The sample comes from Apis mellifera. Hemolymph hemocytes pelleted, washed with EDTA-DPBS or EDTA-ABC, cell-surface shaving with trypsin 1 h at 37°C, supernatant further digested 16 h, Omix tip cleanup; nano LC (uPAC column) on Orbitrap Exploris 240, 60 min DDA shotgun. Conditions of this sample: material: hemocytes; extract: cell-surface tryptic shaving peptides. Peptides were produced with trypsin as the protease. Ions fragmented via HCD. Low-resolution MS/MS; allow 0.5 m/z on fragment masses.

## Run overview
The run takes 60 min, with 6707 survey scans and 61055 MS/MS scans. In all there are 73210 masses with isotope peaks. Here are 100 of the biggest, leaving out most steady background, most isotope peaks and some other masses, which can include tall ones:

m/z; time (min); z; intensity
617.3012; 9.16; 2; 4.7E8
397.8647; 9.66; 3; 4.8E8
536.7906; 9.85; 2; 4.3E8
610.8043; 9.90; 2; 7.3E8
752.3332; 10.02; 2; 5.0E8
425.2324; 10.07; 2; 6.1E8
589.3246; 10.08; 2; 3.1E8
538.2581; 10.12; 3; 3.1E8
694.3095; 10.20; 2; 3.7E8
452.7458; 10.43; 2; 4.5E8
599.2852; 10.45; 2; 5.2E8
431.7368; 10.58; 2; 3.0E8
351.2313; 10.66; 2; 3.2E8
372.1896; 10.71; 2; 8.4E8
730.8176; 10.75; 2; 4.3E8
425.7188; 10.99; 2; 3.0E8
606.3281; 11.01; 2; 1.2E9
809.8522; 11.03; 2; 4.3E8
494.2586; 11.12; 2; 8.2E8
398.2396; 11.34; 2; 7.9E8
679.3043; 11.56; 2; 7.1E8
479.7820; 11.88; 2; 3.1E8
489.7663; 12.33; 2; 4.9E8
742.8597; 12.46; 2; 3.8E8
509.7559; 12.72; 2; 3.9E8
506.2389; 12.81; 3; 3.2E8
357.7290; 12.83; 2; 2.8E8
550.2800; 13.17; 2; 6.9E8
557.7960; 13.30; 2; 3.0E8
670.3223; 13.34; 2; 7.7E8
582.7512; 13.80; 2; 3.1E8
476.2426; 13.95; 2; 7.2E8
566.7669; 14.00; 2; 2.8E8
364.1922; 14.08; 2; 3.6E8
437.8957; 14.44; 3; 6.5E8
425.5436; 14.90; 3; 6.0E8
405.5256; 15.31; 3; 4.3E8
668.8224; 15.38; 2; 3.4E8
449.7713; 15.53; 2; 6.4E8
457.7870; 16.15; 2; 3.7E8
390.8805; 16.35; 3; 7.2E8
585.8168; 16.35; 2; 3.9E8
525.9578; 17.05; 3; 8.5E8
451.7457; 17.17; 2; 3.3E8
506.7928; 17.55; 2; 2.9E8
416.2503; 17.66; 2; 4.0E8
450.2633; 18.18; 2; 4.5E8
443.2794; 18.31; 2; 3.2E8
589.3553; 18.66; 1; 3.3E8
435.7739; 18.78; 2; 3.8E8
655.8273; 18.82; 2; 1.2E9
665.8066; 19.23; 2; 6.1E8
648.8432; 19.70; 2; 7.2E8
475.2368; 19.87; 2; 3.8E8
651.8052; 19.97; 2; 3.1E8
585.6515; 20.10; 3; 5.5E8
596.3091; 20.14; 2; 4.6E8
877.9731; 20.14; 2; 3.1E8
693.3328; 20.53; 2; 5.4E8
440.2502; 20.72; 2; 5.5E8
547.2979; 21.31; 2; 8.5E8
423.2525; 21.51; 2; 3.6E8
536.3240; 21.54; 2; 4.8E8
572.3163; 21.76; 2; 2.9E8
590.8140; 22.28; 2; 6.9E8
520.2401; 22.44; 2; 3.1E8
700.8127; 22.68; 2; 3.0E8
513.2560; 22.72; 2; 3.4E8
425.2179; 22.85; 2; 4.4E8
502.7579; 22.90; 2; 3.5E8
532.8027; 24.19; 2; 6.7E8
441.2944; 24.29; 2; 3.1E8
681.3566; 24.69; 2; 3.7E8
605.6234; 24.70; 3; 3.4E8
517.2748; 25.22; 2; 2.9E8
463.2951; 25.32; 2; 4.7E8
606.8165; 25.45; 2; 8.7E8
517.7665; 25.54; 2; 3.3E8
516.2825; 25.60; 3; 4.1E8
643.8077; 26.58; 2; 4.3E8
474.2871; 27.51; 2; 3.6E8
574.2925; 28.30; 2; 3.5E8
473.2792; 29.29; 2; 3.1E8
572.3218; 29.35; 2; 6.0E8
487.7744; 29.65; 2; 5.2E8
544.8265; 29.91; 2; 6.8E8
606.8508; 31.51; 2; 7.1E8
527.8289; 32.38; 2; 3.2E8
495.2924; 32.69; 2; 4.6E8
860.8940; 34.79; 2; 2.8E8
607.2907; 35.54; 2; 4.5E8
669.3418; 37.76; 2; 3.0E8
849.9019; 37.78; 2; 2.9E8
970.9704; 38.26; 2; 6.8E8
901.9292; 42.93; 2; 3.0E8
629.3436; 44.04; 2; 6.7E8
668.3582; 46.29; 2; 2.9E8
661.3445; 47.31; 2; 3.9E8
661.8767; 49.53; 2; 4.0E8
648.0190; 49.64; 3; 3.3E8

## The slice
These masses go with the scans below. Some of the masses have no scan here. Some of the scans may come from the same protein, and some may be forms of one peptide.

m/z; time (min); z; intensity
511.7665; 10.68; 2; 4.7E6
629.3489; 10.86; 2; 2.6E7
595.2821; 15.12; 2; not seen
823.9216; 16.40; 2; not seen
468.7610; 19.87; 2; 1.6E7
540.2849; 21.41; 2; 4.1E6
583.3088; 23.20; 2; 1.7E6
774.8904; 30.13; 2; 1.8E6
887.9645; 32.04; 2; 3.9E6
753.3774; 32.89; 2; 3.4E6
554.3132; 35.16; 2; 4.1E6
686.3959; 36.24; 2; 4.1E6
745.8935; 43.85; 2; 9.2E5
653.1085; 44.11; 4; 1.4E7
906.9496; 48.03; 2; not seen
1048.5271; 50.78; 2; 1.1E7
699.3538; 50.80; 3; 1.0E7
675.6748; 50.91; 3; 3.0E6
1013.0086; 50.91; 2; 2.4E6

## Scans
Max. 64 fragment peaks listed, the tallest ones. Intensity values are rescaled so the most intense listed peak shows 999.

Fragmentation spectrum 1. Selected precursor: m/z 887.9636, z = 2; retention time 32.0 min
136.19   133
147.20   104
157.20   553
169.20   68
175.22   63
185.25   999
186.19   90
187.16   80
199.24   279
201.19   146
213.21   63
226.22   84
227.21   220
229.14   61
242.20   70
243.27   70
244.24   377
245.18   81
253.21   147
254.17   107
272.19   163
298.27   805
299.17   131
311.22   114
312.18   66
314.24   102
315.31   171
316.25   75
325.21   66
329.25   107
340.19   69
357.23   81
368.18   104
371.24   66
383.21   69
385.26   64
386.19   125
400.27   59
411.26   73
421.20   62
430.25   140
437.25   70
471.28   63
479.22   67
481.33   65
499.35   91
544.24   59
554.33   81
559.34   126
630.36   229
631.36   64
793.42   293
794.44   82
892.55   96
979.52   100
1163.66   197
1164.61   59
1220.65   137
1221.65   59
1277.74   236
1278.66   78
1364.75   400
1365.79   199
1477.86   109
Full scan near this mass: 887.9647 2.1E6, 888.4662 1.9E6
Leading candidate: AIIISGGPSSVYAEDAPK - 0.99
Protein: GMP synthase (glutamine-hydrolyzing) (409846, A0A7M7R5P8)
Fragment annotation: 185.25 = b2; 298.27 = b3; 157.20 = a2; 1364.75 = y14; 244.24 = y2; 793.42 = y7; 1277.74 = y13; 630.36 = y6; 227.21 = y2-NH3; 1365.79 = y14 isotope; 1163.66 = y11; 315.31 = y3; 430.25 = y4; 1220.65 = y12; 136.19 = imm(Y); 559.34 = y5; 1477.86 = y15; 147.20 = y1; 979.52 = y9; 892.55 = y8; 226.22 = y2-H2O; 794.44 = y7 isotope; 1278.66 = y13 isotope; 411.26 = b4; 631.36 = y6 isotope; 1164.61 = y11 isotope; 1221.65 = y12 isotope

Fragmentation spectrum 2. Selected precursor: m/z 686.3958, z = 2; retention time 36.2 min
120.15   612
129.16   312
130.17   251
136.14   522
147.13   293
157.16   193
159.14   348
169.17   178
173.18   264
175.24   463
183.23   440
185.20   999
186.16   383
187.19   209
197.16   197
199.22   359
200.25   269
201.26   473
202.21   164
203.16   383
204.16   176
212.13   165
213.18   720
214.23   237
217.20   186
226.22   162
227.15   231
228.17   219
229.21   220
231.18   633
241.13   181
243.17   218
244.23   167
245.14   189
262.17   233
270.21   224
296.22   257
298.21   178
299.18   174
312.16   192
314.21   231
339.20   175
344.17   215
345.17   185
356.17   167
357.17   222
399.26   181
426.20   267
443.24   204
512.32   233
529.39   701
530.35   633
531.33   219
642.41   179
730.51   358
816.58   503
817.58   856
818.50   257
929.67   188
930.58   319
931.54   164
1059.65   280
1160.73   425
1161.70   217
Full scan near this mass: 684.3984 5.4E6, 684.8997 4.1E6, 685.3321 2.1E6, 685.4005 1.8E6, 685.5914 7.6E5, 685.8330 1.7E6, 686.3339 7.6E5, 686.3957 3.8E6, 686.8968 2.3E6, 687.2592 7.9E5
Leading candidate: LVTEISSIPGISR - 0.99
Protein: GMP synthase (glutamine-hydrolyzing) (409846, A0A7M7R5P8)
Fragment annotation: 185.20 = a2; 213.18 = b2; 529.39 = y5; 816.58 = y8; 175.24 = y1; 730.51 = b7; 296.22 = b3-H2O; 262.17 = y2; 314.21 = b3; 443.24 = b4; 157.16 = y1-H2O; 929.67 = y9; 642.41 = y6

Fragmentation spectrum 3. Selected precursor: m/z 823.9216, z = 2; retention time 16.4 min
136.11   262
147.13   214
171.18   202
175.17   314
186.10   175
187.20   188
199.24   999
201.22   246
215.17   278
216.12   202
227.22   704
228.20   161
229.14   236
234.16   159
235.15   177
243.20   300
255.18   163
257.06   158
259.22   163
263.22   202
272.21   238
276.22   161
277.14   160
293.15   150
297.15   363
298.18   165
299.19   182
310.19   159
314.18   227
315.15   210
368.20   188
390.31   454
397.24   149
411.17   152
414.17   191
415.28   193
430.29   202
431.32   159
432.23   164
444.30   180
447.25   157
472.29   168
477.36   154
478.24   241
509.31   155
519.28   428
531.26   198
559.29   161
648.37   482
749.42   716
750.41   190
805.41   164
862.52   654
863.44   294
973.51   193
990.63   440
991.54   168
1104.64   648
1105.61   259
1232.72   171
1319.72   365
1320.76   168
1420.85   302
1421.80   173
Leading candidate: LLTSQNQLTEENTR - 0.99
Protein: Farnesyl pyrophosphate synthase (LOC102654683, A0A7M7H186)
Fragment annotation: 199.24 = a2; 749.42 = y6; 227.22 = b2; 862.52 = y7; 1104.64 = y9; 648.37 = y5; 390.31 = y3; 990.63 = y8; 519.28 = y4; 1319.72 = y11; 175.17 = y1; 1420.85 = y12; 863.44 = y7 isotope; 1105.61 = y9 isotope; 415.28 = b4; 973.51 = y8-NH3; 750.41 = y6 isotope; 1421.80 = y12 isotope; 1232.72 = y10; 991.54 = y8 isotope; 1320.76 = y11 isotope; 259.22 = y2-NH3; 276.22 = y2; 397.24 = b4-H2O

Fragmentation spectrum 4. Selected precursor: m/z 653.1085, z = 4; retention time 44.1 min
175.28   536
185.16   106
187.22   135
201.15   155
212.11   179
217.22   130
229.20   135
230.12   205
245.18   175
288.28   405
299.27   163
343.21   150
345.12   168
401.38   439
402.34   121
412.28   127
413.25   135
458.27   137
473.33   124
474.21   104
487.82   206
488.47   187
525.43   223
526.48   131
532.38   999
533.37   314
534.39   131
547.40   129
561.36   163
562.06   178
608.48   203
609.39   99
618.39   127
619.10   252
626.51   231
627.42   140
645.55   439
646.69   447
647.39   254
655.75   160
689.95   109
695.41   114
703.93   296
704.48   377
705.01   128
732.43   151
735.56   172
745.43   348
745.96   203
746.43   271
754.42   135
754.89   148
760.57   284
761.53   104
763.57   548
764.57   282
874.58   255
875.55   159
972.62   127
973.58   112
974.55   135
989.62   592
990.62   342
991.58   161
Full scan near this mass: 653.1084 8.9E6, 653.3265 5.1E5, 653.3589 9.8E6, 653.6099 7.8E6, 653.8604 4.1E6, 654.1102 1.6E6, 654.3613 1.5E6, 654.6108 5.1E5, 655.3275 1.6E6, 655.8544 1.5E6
Leading candidate: no reliable match

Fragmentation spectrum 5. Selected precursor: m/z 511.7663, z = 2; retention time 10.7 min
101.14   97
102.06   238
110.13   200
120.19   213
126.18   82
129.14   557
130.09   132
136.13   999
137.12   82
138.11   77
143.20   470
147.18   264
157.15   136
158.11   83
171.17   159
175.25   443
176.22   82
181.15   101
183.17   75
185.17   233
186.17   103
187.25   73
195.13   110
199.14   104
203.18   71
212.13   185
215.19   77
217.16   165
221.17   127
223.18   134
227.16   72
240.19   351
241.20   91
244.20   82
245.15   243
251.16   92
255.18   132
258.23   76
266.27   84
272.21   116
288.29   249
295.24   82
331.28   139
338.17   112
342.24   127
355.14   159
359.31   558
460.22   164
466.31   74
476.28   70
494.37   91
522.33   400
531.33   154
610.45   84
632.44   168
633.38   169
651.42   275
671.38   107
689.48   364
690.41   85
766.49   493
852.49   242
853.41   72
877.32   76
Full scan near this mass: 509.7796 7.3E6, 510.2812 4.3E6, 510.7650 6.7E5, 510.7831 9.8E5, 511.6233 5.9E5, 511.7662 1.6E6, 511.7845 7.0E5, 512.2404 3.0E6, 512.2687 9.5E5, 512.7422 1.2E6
Leading candidate: GIYGTATSPR - 0.99
Protein: GMP synthase (glutamine-hydrolyzing) (409846, A0A7M7R5P8)
Fragment annotation: 136.13 = imm(Y); 359.31 = y3; 143.20 = a2; 175.25 = y1; 689.48 = y7; 852.49 = y8; 632.44 = y6; 460.22 = y4; 171.17 = b2; 531.33 = y5; 157.15 = y1-H2O; 342.24 = y3-NH3; 272.21 = y2; 690.41 = y7 isotope; 266.27 = y5++; 853.41 = y8 isotope

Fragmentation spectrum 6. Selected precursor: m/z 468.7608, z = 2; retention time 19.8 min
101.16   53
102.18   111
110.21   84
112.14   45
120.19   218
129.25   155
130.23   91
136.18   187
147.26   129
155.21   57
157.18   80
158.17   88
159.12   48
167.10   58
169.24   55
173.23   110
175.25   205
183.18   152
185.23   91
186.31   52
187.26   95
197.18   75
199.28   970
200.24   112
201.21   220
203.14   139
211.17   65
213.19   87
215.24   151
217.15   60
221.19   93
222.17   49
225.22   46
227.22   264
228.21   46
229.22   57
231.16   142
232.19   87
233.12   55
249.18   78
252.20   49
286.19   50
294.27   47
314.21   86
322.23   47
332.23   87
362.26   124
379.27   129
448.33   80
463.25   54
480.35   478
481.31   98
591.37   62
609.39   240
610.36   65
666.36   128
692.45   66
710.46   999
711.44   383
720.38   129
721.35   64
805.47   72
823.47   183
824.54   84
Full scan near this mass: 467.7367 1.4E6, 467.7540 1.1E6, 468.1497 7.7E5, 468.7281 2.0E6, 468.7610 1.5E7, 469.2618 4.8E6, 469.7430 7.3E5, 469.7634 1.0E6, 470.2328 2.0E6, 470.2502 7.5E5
Leading candidate: LLTETFGR - 0.99
Protein: Cleavage and polyadenylation specificity factor subunit 5 (552140, A0A7M7R8D3)
Fragment annotation: 710.46 = y6; 199.28 = a2; 480.35 = y4; 711.44 = y6 isotope; 227.22 = b2; 609.39 = y5; 120.19 = imm(F); 175.25 = y1; 823.47 = y7; 215.24 = y2-NH3; 379.27 = y3; 362.26 = y3-NH3; 481.31 = y4 isotope; 158.17 = y1-NH3; 232.19 = y2; 824.54 = y7 isotope; 157.18 = y1-H2O; 805.47 = y7-H2O; 692.45 = y6-H2O; 610.36 = y5 isotope; 591.37 = y5-H2O; 463.25 = y4-NH3

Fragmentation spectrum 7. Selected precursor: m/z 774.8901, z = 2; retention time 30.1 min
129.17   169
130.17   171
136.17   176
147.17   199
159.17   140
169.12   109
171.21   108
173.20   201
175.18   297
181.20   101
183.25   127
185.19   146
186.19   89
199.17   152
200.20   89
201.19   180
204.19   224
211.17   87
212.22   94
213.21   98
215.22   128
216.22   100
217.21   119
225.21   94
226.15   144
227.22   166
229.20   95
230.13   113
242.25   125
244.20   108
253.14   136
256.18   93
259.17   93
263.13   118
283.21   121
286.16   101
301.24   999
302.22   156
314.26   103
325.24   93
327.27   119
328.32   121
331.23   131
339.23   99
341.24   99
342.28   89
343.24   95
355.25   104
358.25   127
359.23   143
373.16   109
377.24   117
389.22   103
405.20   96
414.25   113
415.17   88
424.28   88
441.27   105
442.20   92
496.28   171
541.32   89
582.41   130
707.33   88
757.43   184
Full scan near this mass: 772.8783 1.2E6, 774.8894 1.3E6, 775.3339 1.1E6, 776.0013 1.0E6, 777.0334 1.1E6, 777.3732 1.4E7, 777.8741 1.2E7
Leading candidate: VTNDFMTGTPAIPGK - 0.99
Protein: GMP synthase (glutamine-hydrolyzing) (409846, A0A7M7R5P8)
Fragment annotation: 301.24 = y3; 204.19 = y2; 173.20 = a2; 147.17 = y1; 201.19 = b2; 130.17 = y1-NH3; 129.17 = y1-H2O; 582.41 = y6; 183.25 = b2-H2O; 283.21 = y3-H2O; 414.25 = y4

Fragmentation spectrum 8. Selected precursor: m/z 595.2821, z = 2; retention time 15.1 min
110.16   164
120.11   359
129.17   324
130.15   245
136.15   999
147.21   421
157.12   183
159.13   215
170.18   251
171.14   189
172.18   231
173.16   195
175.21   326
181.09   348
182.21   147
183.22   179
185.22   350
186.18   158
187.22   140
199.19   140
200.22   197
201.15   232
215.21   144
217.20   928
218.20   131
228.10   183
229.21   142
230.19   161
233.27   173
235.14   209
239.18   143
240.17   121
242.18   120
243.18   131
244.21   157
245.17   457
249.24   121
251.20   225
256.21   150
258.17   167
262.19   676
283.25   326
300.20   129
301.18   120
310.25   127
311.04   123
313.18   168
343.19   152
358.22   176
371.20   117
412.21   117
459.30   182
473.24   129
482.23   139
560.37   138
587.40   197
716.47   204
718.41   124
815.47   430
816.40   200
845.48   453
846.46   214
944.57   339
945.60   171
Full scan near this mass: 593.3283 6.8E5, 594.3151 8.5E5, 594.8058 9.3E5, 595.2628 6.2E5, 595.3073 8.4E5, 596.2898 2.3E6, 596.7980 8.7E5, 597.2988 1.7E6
Leading candidate: NM(ox)LPSASYYK - 0.99
Protein: FAST kinase domain-containing protein 4 (LOC100576514, A0A7M7M0K2)
Fragment annotation: 136.15 = imm(Y); 262.19 = b2; 245.17 = b2-NH3; 815.47 = y7; 147.21 = y1; 129.17 = y1-H2O; 816.40 = y7 isotope; 358.22 = b3-NH3; 244.21 = b2-H2O; 560.37 = y4; 473.24 = y3; 310.25 = y2; 718.41 = y6

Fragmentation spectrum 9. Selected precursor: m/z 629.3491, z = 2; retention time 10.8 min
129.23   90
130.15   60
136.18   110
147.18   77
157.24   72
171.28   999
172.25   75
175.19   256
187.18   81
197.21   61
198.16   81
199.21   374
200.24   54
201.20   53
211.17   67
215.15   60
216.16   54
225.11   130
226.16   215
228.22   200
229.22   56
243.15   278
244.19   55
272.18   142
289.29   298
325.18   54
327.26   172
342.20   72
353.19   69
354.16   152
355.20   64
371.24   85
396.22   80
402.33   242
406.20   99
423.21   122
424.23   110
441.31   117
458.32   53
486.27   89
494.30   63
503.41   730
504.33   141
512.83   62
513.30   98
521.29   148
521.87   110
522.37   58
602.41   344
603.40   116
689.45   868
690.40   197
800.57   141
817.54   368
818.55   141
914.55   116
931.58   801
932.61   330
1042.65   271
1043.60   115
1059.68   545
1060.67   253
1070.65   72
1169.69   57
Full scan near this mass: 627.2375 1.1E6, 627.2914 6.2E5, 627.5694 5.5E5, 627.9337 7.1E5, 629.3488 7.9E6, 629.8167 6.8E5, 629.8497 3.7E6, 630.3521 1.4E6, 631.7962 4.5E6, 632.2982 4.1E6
Leading candidate: VVQNQSVTINR - 0.99
Protein: Cleavage and polyadenylation specificity factor subunit 5 (552140, A0A7M7R8D3)
Fragment annotation: 171.28 = a2; 689.45 = y6; 931.58 = y8; 503.41 = y4; 1059.68 = y9; 199.21 = b2; 817.54 = y7; 602.41 = y5; 932.61 = y8 isotope; 289.29 = y2; 1042.65 = y9-NH3; 175.19 = y1; 1060.67 = y9 isotope; 402.33 = y3; 690.40 = y6 isotope; 327.26 = b3; 272.18 = y2-NH3; 818.55 = y7 isotope; 800.57 = y7-NH3; 504.33 = y4 isotope; 423.21 = b4-H2O; 441.31 = b4; 603.40 = y5 isotope; 914.55 = y8-NH3; 1043.60 = y9-NH3 isotope; 486.27 = y4-NH3; 157.24 = y1-H2O

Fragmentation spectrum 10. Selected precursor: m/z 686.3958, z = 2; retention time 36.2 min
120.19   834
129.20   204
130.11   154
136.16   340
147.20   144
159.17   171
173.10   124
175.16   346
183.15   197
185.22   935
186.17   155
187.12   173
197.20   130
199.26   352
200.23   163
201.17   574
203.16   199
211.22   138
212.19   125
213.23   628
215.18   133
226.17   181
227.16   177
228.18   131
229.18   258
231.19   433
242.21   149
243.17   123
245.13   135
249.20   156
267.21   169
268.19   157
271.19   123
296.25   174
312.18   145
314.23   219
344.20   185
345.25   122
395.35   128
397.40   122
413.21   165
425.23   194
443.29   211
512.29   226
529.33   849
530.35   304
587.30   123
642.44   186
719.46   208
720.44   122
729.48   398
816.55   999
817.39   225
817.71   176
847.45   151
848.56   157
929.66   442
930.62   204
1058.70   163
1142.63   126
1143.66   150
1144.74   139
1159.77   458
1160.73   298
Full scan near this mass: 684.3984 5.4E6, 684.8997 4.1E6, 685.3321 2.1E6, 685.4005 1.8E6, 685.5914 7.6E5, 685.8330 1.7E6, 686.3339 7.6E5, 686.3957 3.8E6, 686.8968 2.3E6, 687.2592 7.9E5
The same precursor as scan 2 and at about the same time. Shared peaks include that scan's b2, b3, b4, y1, y5, y6, y8 and y9.
Leading candidate: LVTEISSIPGISR - 0.99
Protein: GMP synthase (glutamine-hydrolyzing) (409846, A0A7M7R5P8)
Fragment annotation: 816.55 = y8; 185.22 = a2; 529.33 = y5; 213.23 = b2; 1159.77 = y11; 929.66 = y9; 729.48 = y7; 175.16 = y1; 530.35 = y5 isotope; 1160.73 = y11 isotope; 512.29 = y5-NH3; 817.39 = y8 isotope; 314.23 = b3; 443.29 = b4; 930.62 = y9 isotope; 425.23 = b4-H2O; 642.44 = y6; 296.25 = b3-H2O; 1058.70 = y10; 245.13 = y2-NH3; 1142.63 = y11-NH3

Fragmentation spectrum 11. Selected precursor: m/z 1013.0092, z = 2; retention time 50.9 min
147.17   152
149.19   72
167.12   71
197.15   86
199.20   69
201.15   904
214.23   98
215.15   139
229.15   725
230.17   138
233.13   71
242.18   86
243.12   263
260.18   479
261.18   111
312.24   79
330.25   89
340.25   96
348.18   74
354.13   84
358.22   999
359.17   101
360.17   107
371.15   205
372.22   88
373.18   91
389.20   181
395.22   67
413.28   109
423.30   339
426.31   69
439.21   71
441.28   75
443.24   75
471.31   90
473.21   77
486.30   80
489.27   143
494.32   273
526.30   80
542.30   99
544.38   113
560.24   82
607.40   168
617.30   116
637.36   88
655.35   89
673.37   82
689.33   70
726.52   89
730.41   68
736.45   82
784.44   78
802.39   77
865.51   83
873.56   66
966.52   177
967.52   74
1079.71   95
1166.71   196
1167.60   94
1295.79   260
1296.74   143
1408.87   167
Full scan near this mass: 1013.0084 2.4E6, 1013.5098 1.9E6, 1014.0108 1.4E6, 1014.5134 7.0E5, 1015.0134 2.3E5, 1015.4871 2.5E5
Leading candidate: DLEMQIESLTEELAYLK - 0.99
Protein: Keratin, type I cytoskeletal 10 (KRT10, P13645, Homo sapiens) (or a close relative), a common contaminant
Fragment annotation: 358.22 = b3; 201.15 = a2; 229.15 = b2; 260.18 = y2; 423.30 = y3; 494.32 = y4; 243.12 = y2-NH3; 1295.79 = y11; 1166.71 = y10; 966.52 = y8; 607.40 = y5; 1408.87 = y12; 147.17 = y1; 1296.74 = y11 isotope; 489.27 = b4; 617.30 = b5; 359.17 = b3 isotope; 340.25 = b3-H2O; 1079.71 = y9; 1167.60 = y10 isotope; 471.31 = b4-H2O; 330.25 = a3; 242.18 = y2-H2O; 865.51 = y7; 736.45 = y6; 967.52 = y8 isotope; 730.41 = b6

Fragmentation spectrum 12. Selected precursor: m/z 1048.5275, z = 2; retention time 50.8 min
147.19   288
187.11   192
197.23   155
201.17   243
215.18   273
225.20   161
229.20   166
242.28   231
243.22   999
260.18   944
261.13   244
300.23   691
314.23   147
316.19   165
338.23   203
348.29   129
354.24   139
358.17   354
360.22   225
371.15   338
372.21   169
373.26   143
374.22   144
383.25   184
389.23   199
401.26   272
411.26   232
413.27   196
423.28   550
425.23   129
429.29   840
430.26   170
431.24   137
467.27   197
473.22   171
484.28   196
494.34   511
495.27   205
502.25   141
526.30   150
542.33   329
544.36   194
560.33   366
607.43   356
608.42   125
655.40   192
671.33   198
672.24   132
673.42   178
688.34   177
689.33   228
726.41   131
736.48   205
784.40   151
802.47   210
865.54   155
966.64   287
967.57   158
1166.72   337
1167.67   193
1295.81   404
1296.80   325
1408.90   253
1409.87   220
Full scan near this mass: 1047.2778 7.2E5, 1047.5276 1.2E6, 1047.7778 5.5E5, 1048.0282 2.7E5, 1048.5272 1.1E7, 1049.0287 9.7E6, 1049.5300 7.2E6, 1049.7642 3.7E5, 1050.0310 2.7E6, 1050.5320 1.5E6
Relative to scan 11, the neutral mass is about 71.04 Da heavier. Shared peaks include that scan's y4, y5, y6, y7, y8, y10, y11 and y12. Moved by the same mass: that scan's b2 to 300.23 (b3 here), b3 to 429.29 (b4 here), b4 to 560.33 (b5 here), b5 to 688.34 (b6 here).
Leading candidate: ADLEMQIESLTEELAYLK - 0.99
Protein: Keratin, type I cytoskeletal 10 (KRT10, P13645, Homo sapiens) (or a close relative), a common contaminant
Fragment annotation: 243.22 = y2-NH3; 260.18 = y2; 429.29 = b4; 300.23 = b3; 423.28 = y3; 494.34 = y4; 1295.81 = y11; 560.33 = b5; 607.43 = y5; 1166.72 = y10; 542.33 = b5-H2O; 1296.80 = y11 isotope; 147.19 = y1; 966.64 = y8; 401.26 = a4; 1408.90 = y12; 411.26 = b4-H2O; 242.28 = y2-H2O; 1409.87 = y12 isotope; 495.27 = y4 isotope; 736.48 = y6; 671.33 = b6-NH3; 1167.67 = y10 isotope; 187.11 = b2; 688.34 = b6; 430.26 = b4 isotope; 967.57 = y8 isotope; 865.54 = y7; 784.40 = b7-NH3; 608.42 = y5 isotope

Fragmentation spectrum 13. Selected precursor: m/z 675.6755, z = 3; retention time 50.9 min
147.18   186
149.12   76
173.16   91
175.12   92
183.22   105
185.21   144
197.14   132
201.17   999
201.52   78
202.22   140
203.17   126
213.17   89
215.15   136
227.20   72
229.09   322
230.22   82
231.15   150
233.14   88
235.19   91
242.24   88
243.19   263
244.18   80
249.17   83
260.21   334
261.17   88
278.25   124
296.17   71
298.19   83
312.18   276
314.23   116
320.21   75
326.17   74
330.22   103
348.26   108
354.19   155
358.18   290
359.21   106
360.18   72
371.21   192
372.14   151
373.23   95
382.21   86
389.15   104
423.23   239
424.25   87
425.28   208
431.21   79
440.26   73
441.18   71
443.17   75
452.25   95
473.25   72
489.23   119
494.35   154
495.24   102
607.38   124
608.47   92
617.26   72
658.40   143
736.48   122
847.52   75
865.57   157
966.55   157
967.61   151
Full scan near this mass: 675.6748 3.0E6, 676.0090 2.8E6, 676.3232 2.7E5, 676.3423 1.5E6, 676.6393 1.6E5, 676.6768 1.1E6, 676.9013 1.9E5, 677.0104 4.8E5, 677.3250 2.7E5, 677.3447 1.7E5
Same neutral mass as scan 11, in a different charge state and at about the same time. Recurring here: scan 11's y1, y2, y3, y4, y5, y6, y7 and y8.
Leading candidate: DLEMQIESLTEELAYLK - 0.99
Protein: Keratin, type I cytoskeletal 10 (KRT10, P13645, Homo sapiens) (or a close relative), a common contaminant
Fragment annotation: 201.17 = a2; 260.21 = y2; 229.09 = b2; 358.18 = b3; 243.19 = y2-NH3; 423.23 = y3; 147.18 = y1; 966.55 = y8; 865.57 = y7; 494.35 = y4; 607.38 = y5; 736.48 = y6; 489.23 = b4; 330.22 = a3; 242.24 = y2-H2O; 424.25 = y3 isotope; 847.52 = y7-H2O; 617.26 = b5

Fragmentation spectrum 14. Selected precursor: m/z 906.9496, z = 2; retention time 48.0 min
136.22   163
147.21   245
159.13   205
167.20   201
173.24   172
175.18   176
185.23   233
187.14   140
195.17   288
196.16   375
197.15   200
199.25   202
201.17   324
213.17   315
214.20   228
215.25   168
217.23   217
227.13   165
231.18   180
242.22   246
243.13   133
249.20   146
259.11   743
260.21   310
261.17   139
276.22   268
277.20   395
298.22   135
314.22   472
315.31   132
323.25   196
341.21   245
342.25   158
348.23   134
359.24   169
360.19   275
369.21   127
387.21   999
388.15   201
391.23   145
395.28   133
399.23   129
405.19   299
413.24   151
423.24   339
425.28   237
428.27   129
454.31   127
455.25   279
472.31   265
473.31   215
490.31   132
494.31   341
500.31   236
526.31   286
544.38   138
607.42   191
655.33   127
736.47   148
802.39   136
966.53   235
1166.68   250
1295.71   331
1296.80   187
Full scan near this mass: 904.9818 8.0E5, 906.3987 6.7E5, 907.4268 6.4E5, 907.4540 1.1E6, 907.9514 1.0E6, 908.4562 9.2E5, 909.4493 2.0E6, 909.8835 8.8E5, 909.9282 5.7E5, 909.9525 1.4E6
Compared with scan 11, the neutral mass is about 212.12 Da lighter. Shared peaks include that scan's y1, y3, y4, y5, y6, y8, y10 and y11. Moved by the same mass: that scan's b4 to 277.20 (b2 here), b5 to 405.19 (b3 here).
Leading candidate: EM(ox)QIESLTEELAYLK - 0.99
Protein: Keratin, type I cytoskeletal 10 (KRT10, P13645, Homo sapiens) (or a close relative), a common contaminant
Fragment annotation: 387.21 = b3-H2O; 259.11 = b2-H2O; 277.20 = b2; 494.31 = y4; 423.24 = y3; 1295.71 = y11; 405.19 = b3; 1166.68 = y10; 242.22 = y2-H2O; 147.21 = y1; 500.31 = b4-H2O; 966.53 = y8; 607.42 = y5; 1296.80 = y11 isotope; 136.22 = imm(Y); 736.47 = y6; 249.20 = a2; 490.31 = a4

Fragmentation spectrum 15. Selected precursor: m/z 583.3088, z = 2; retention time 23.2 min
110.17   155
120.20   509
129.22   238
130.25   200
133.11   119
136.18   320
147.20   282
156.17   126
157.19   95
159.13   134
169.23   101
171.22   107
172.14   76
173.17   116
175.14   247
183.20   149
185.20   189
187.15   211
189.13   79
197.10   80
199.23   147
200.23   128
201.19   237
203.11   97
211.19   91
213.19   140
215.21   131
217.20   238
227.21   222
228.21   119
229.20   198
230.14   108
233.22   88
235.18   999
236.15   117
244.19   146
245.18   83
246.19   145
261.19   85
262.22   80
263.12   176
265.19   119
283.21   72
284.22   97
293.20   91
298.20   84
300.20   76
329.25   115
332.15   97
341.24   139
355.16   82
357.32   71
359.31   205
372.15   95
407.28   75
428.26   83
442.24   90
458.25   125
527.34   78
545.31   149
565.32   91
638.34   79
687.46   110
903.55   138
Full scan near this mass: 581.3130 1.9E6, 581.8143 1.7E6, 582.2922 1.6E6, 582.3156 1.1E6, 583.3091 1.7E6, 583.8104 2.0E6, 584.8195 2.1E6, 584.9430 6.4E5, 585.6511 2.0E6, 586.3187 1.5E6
Leading candidate: DFSETQVIVK - 0.95
Protein: GMP synthase (glutamine-hydrolyzing) (409846, A0A7M7R5P8)
Fragment annotation: 235.18 = a2; 120.20 = imm(F); 147.20 = y1; 359.31 = y3; 229.20 = y2-NH3; 263.12 = b2; 246.19 = y2; 341.24 = y3-H2O; 903.55 = y8; 458.25 = y4; 687.46 = y6; 332.15 = b3-H2O

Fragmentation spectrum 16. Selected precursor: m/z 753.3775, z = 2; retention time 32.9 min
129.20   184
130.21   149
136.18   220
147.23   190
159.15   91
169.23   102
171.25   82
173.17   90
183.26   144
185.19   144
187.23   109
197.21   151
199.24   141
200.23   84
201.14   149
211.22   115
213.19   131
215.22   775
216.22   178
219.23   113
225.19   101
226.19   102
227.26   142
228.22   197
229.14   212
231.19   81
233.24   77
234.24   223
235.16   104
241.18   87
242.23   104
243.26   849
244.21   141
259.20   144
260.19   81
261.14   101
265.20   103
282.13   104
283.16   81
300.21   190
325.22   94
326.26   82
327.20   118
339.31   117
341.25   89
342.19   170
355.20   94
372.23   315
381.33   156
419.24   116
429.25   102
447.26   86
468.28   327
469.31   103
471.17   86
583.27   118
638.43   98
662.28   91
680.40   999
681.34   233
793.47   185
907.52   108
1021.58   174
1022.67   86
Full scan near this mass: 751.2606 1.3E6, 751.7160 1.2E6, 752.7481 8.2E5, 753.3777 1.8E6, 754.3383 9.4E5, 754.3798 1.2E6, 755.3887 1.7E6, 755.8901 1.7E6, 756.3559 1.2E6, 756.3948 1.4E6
Leading candidate: LEELNNLPDSFSK - 0.99
Protein: ATP-binding cassette sub-family G member 1 (414051, A0A7M7LPJ7)
Fragment annotation: 680.40 = y6; 243.26 = b2; 215.22 = a2; 468.28 = y4; 372.23 = b3; 681.34 = y6 isotope; 234.24 = y2; 147.23 = y1; 793.47 = y7; 129.20 = y1-H2O; 1021.58 = y9; 381.33 = y3; 583.27 = y5; 907.52 = y8; 469.31 = y4 isotope; 225.19 = b2-H2O; 1022.67 = y9 isotope

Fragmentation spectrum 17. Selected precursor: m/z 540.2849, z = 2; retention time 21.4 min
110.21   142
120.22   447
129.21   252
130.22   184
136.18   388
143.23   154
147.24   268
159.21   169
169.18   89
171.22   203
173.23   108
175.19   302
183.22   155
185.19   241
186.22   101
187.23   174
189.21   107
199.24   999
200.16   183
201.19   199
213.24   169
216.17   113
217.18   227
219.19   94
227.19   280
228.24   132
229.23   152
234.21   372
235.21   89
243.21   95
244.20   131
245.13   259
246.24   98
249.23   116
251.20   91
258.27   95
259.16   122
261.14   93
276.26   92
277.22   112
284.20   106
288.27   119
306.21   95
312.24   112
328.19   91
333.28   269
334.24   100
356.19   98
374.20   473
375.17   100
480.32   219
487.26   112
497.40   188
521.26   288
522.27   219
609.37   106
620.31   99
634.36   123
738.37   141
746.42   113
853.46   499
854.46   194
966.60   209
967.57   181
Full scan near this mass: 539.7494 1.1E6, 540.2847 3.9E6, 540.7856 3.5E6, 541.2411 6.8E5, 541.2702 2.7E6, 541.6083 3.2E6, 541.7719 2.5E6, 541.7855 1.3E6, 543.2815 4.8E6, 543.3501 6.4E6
Leading candidate: ILDEEFVSK - 0.99
Protein: FAST kinase domain-containing protein 4 (LOC100576514, A0A7M7M0K2)
Fragment annotation: 199.24 = a2; 853.46 = y7; 120.22 = imm(F); 234.21 = y2; 227.19 = b2; 333.28 = y3; 147.24 = y1; 217.18 = y2-NH3; 480.32 = y4; 966.60 = y8; 854.46 = y7 isotope; 738.37 = y6; 216.17 = y2-H2O; 609.37 = y5

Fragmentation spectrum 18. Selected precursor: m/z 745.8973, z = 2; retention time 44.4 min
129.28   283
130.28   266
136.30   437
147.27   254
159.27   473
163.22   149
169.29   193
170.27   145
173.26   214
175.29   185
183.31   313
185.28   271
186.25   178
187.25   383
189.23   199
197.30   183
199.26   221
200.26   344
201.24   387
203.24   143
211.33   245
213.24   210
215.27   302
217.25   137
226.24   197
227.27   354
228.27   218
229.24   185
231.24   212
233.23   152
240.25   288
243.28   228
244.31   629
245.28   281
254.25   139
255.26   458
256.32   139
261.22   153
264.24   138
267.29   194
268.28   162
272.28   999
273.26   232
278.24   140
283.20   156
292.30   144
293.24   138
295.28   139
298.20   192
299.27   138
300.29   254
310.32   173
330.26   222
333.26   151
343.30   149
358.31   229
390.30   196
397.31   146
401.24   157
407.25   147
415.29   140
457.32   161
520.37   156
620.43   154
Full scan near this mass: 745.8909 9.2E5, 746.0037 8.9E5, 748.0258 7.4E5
Leading candidate: WITEVLEYNVPK - 0.99
Protein: Farnesyl pyrophosphate synthase (LOC102654683, A0A7M7H186)
Fragment annotation: 272.28 = a2; 244.31 = y2; 136.30 = imm(Y); 147.27 = y1; 300.29 = b2; 226.24 = y2-H2O; 457.32 = y4; 401.24 = b3; 620.43 = y5; 343.30 = y3

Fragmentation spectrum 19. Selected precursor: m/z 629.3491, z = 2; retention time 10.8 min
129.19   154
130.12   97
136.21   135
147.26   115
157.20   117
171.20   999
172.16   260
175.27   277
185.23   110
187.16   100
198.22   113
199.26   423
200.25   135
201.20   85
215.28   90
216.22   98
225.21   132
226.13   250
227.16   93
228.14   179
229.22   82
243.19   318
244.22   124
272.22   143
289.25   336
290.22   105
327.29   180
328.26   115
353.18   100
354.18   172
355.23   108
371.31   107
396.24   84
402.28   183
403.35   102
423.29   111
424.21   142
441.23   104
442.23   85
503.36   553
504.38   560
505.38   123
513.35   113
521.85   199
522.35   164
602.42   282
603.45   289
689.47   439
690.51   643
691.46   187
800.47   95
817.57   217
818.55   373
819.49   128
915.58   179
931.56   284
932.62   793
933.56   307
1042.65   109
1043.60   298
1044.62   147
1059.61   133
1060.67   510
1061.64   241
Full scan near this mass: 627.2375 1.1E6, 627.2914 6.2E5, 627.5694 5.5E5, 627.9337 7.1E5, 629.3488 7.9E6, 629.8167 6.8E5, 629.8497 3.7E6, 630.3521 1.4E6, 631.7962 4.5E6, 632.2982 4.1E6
The same precursor as scan 9 and at about the same time. Shared peaks include scan 9's y2, y3, y4, y5, y6, y7, y8 and y9.
Leading candidate: VVQNQSVTINR - 0.99
Protein: Cleavage and polyadenylation specificity factor subunit 5 (552140, A0A7M7R8D3)
Fragment annotation: 171.20 = a2; 503.36 = y4; 689.47 = y6; 199.26 = b2; 289.25 = y2; 931.56 = y8; 602.42 = y5; 175.27 = y1; 817.57 = y7; 402.28 = y3; 327.29 = b3; 272.22 = y2-NH3; 424.21 = b4-NH3; 1059.61 = y9; 157.20 = y1-H2O; 423.29 = b4-H2O; 1042.65 = y9-NH3; 441.23 = b4; 800.47 = y7-NH3

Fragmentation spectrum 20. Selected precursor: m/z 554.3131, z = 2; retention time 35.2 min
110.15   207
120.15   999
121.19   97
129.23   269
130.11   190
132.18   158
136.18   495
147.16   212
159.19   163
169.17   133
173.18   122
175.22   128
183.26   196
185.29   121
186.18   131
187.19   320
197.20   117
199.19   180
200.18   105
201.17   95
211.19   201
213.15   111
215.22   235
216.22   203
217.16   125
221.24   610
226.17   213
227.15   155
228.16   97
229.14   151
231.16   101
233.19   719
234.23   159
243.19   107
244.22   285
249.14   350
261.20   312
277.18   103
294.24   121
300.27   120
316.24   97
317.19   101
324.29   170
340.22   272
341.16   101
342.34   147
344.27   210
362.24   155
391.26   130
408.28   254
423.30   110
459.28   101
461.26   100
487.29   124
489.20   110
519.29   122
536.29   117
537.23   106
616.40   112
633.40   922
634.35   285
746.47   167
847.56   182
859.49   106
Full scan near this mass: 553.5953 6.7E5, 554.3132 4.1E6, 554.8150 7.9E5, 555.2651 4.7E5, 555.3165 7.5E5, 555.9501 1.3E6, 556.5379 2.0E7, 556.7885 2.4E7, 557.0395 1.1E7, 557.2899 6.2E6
Leading candidate: IFTLPQNFK - 0.99
Protein: Persulfide dioxygenase ETHE1, mitochondrial (410023, A0A7M7R4A0)
Fragment annotation: 120.15 = imm(F); 633.40 = y5; 233.19 = a2; 261.20 = b2; 634.35 = y5 isotope; 408.28 = y3; 147.16 = y1; 344.27 = b3-H2O; 847.56 = y7; 746.47 = y6; 362.24 = b3; 391.26 = y3-NH3; 519.29 = y4-NH3; 294.24 = y2; 536.29 = y4; 616.40 = y5-NH3; 243.19 = b2-H2O; 277.18 = y2-NH3; 317.19 = y5++

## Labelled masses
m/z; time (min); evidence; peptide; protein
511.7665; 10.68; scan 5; GIYGTATSPR; GMP synthase (glutamine-hydrolyzing) (A0A7M7R5P8)
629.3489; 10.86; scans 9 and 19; VVQNQSVTINR; Cleavage and polyadenylation specificity factor subunit 5 (A0A7M7R8D3)
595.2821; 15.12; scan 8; NM(ox)LPSASYYK; FAST kinase domain-containing protein 4 (A0A7M7M0K2)
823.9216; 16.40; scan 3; LLTSQNQLTEENTR; Farnesyl pyrophosphate synthase (A0A7M7H186)
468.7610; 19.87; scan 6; LLTETFGR; Cleavage and polyadenylation specificity factor subunit 5 (A0A7M7R8D3)
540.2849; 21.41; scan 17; ILDEEFVSK; FAST kinase domain-containing protein 4 (A0A7M7M0K2)
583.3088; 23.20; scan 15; DFSETQVIVK; GMP synthase (glutamine-hydrolyzing) (A0A7M7R5P8)
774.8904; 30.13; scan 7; VTNDFMTGTPAIPGK; GMP synthase (glutamine-hydrolyzing) (A0A7M7R5P8)
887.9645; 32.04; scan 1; AIIISGGPSSVYAEDAPK; GMP synthase (glutamine-hydrolyzing) (A0A7M7R5P8)
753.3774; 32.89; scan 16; LEELNNLPDSFSK; ATP-binding cassette sub-family G member 1 (A0A7M7LPJ7)
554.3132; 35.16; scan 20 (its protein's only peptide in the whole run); IFTLPQNFK; Persulfide dioxygenase ETHE1, mitochondrial (A0A7M7R4A0) (rests on one peptide)
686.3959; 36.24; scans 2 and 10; LVTEISSIPGISR; GMP synthase (glutamine-hydrolyzing) (A0A7M7R5P8)
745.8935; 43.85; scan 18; WITEVLEYNVPK; Farnesyl pyrophosphate synthase (A0A7M7H186)
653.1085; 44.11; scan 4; no label; -
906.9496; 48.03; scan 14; EM(ox)QIESLTEELAYLK; KRT10 of Homo sapiens (or a close relative), a contaminant
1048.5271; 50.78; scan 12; ADLEMQIESLTEELAYLK; KRT10 of Homo sapiens (or a close relative), a contaminant
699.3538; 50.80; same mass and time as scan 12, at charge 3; ADLEMQIESLTEELAYLK; KRT10 of Homo sapiens (or a close relative), a contaminant
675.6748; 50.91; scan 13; DLEMQIESLTEELAYLK; KRT10 of Homo sapiens (or a close relative), a contaminant
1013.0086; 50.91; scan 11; DLEMQIESLTEELAYLK; KRT10 of Homo sapiens (or a close relative), a contaminant

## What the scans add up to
- Scans 1, 2, 5, 7, 10 and 15: 5 peptides of GMP synthase (glutamine-hydrolyzing) (409846, A0A7M7R5P8). These scans cover residues 75-92, 332-341, 479-488, 666-680 and 690-702 of its 718 residues.
- Scans 3 and 18: 2 peptides of Farnesyl pyrophosphate synthase (LOC102654683, A0A7M7H186). These scans cover residues 103-114 and 129-142 of its 415 residues.
- Scans 6, 9 and 19: 2 peptides of Cleavage and polyadenylation specificity factor subunit 5 (552140, A0A7M7R8D3). These scans cover residues 26-36 and 125-132 of its 228 residues.
- Scans 8 and 17: 2 peptides of FAST kinase domain-containing protein 4 (LOC100576514, A0A7M7M0K2). These scans cover residues 112-120 and 184-193 of its 298 residues.
- Scans 11, 12, 13 and 14: 3 peptides of Keratin, type I cytoskeletal 10 (KRT10, P13645, Homo sapiens), a common contaminant. These scans cover residues 267-284 of its 584 residues.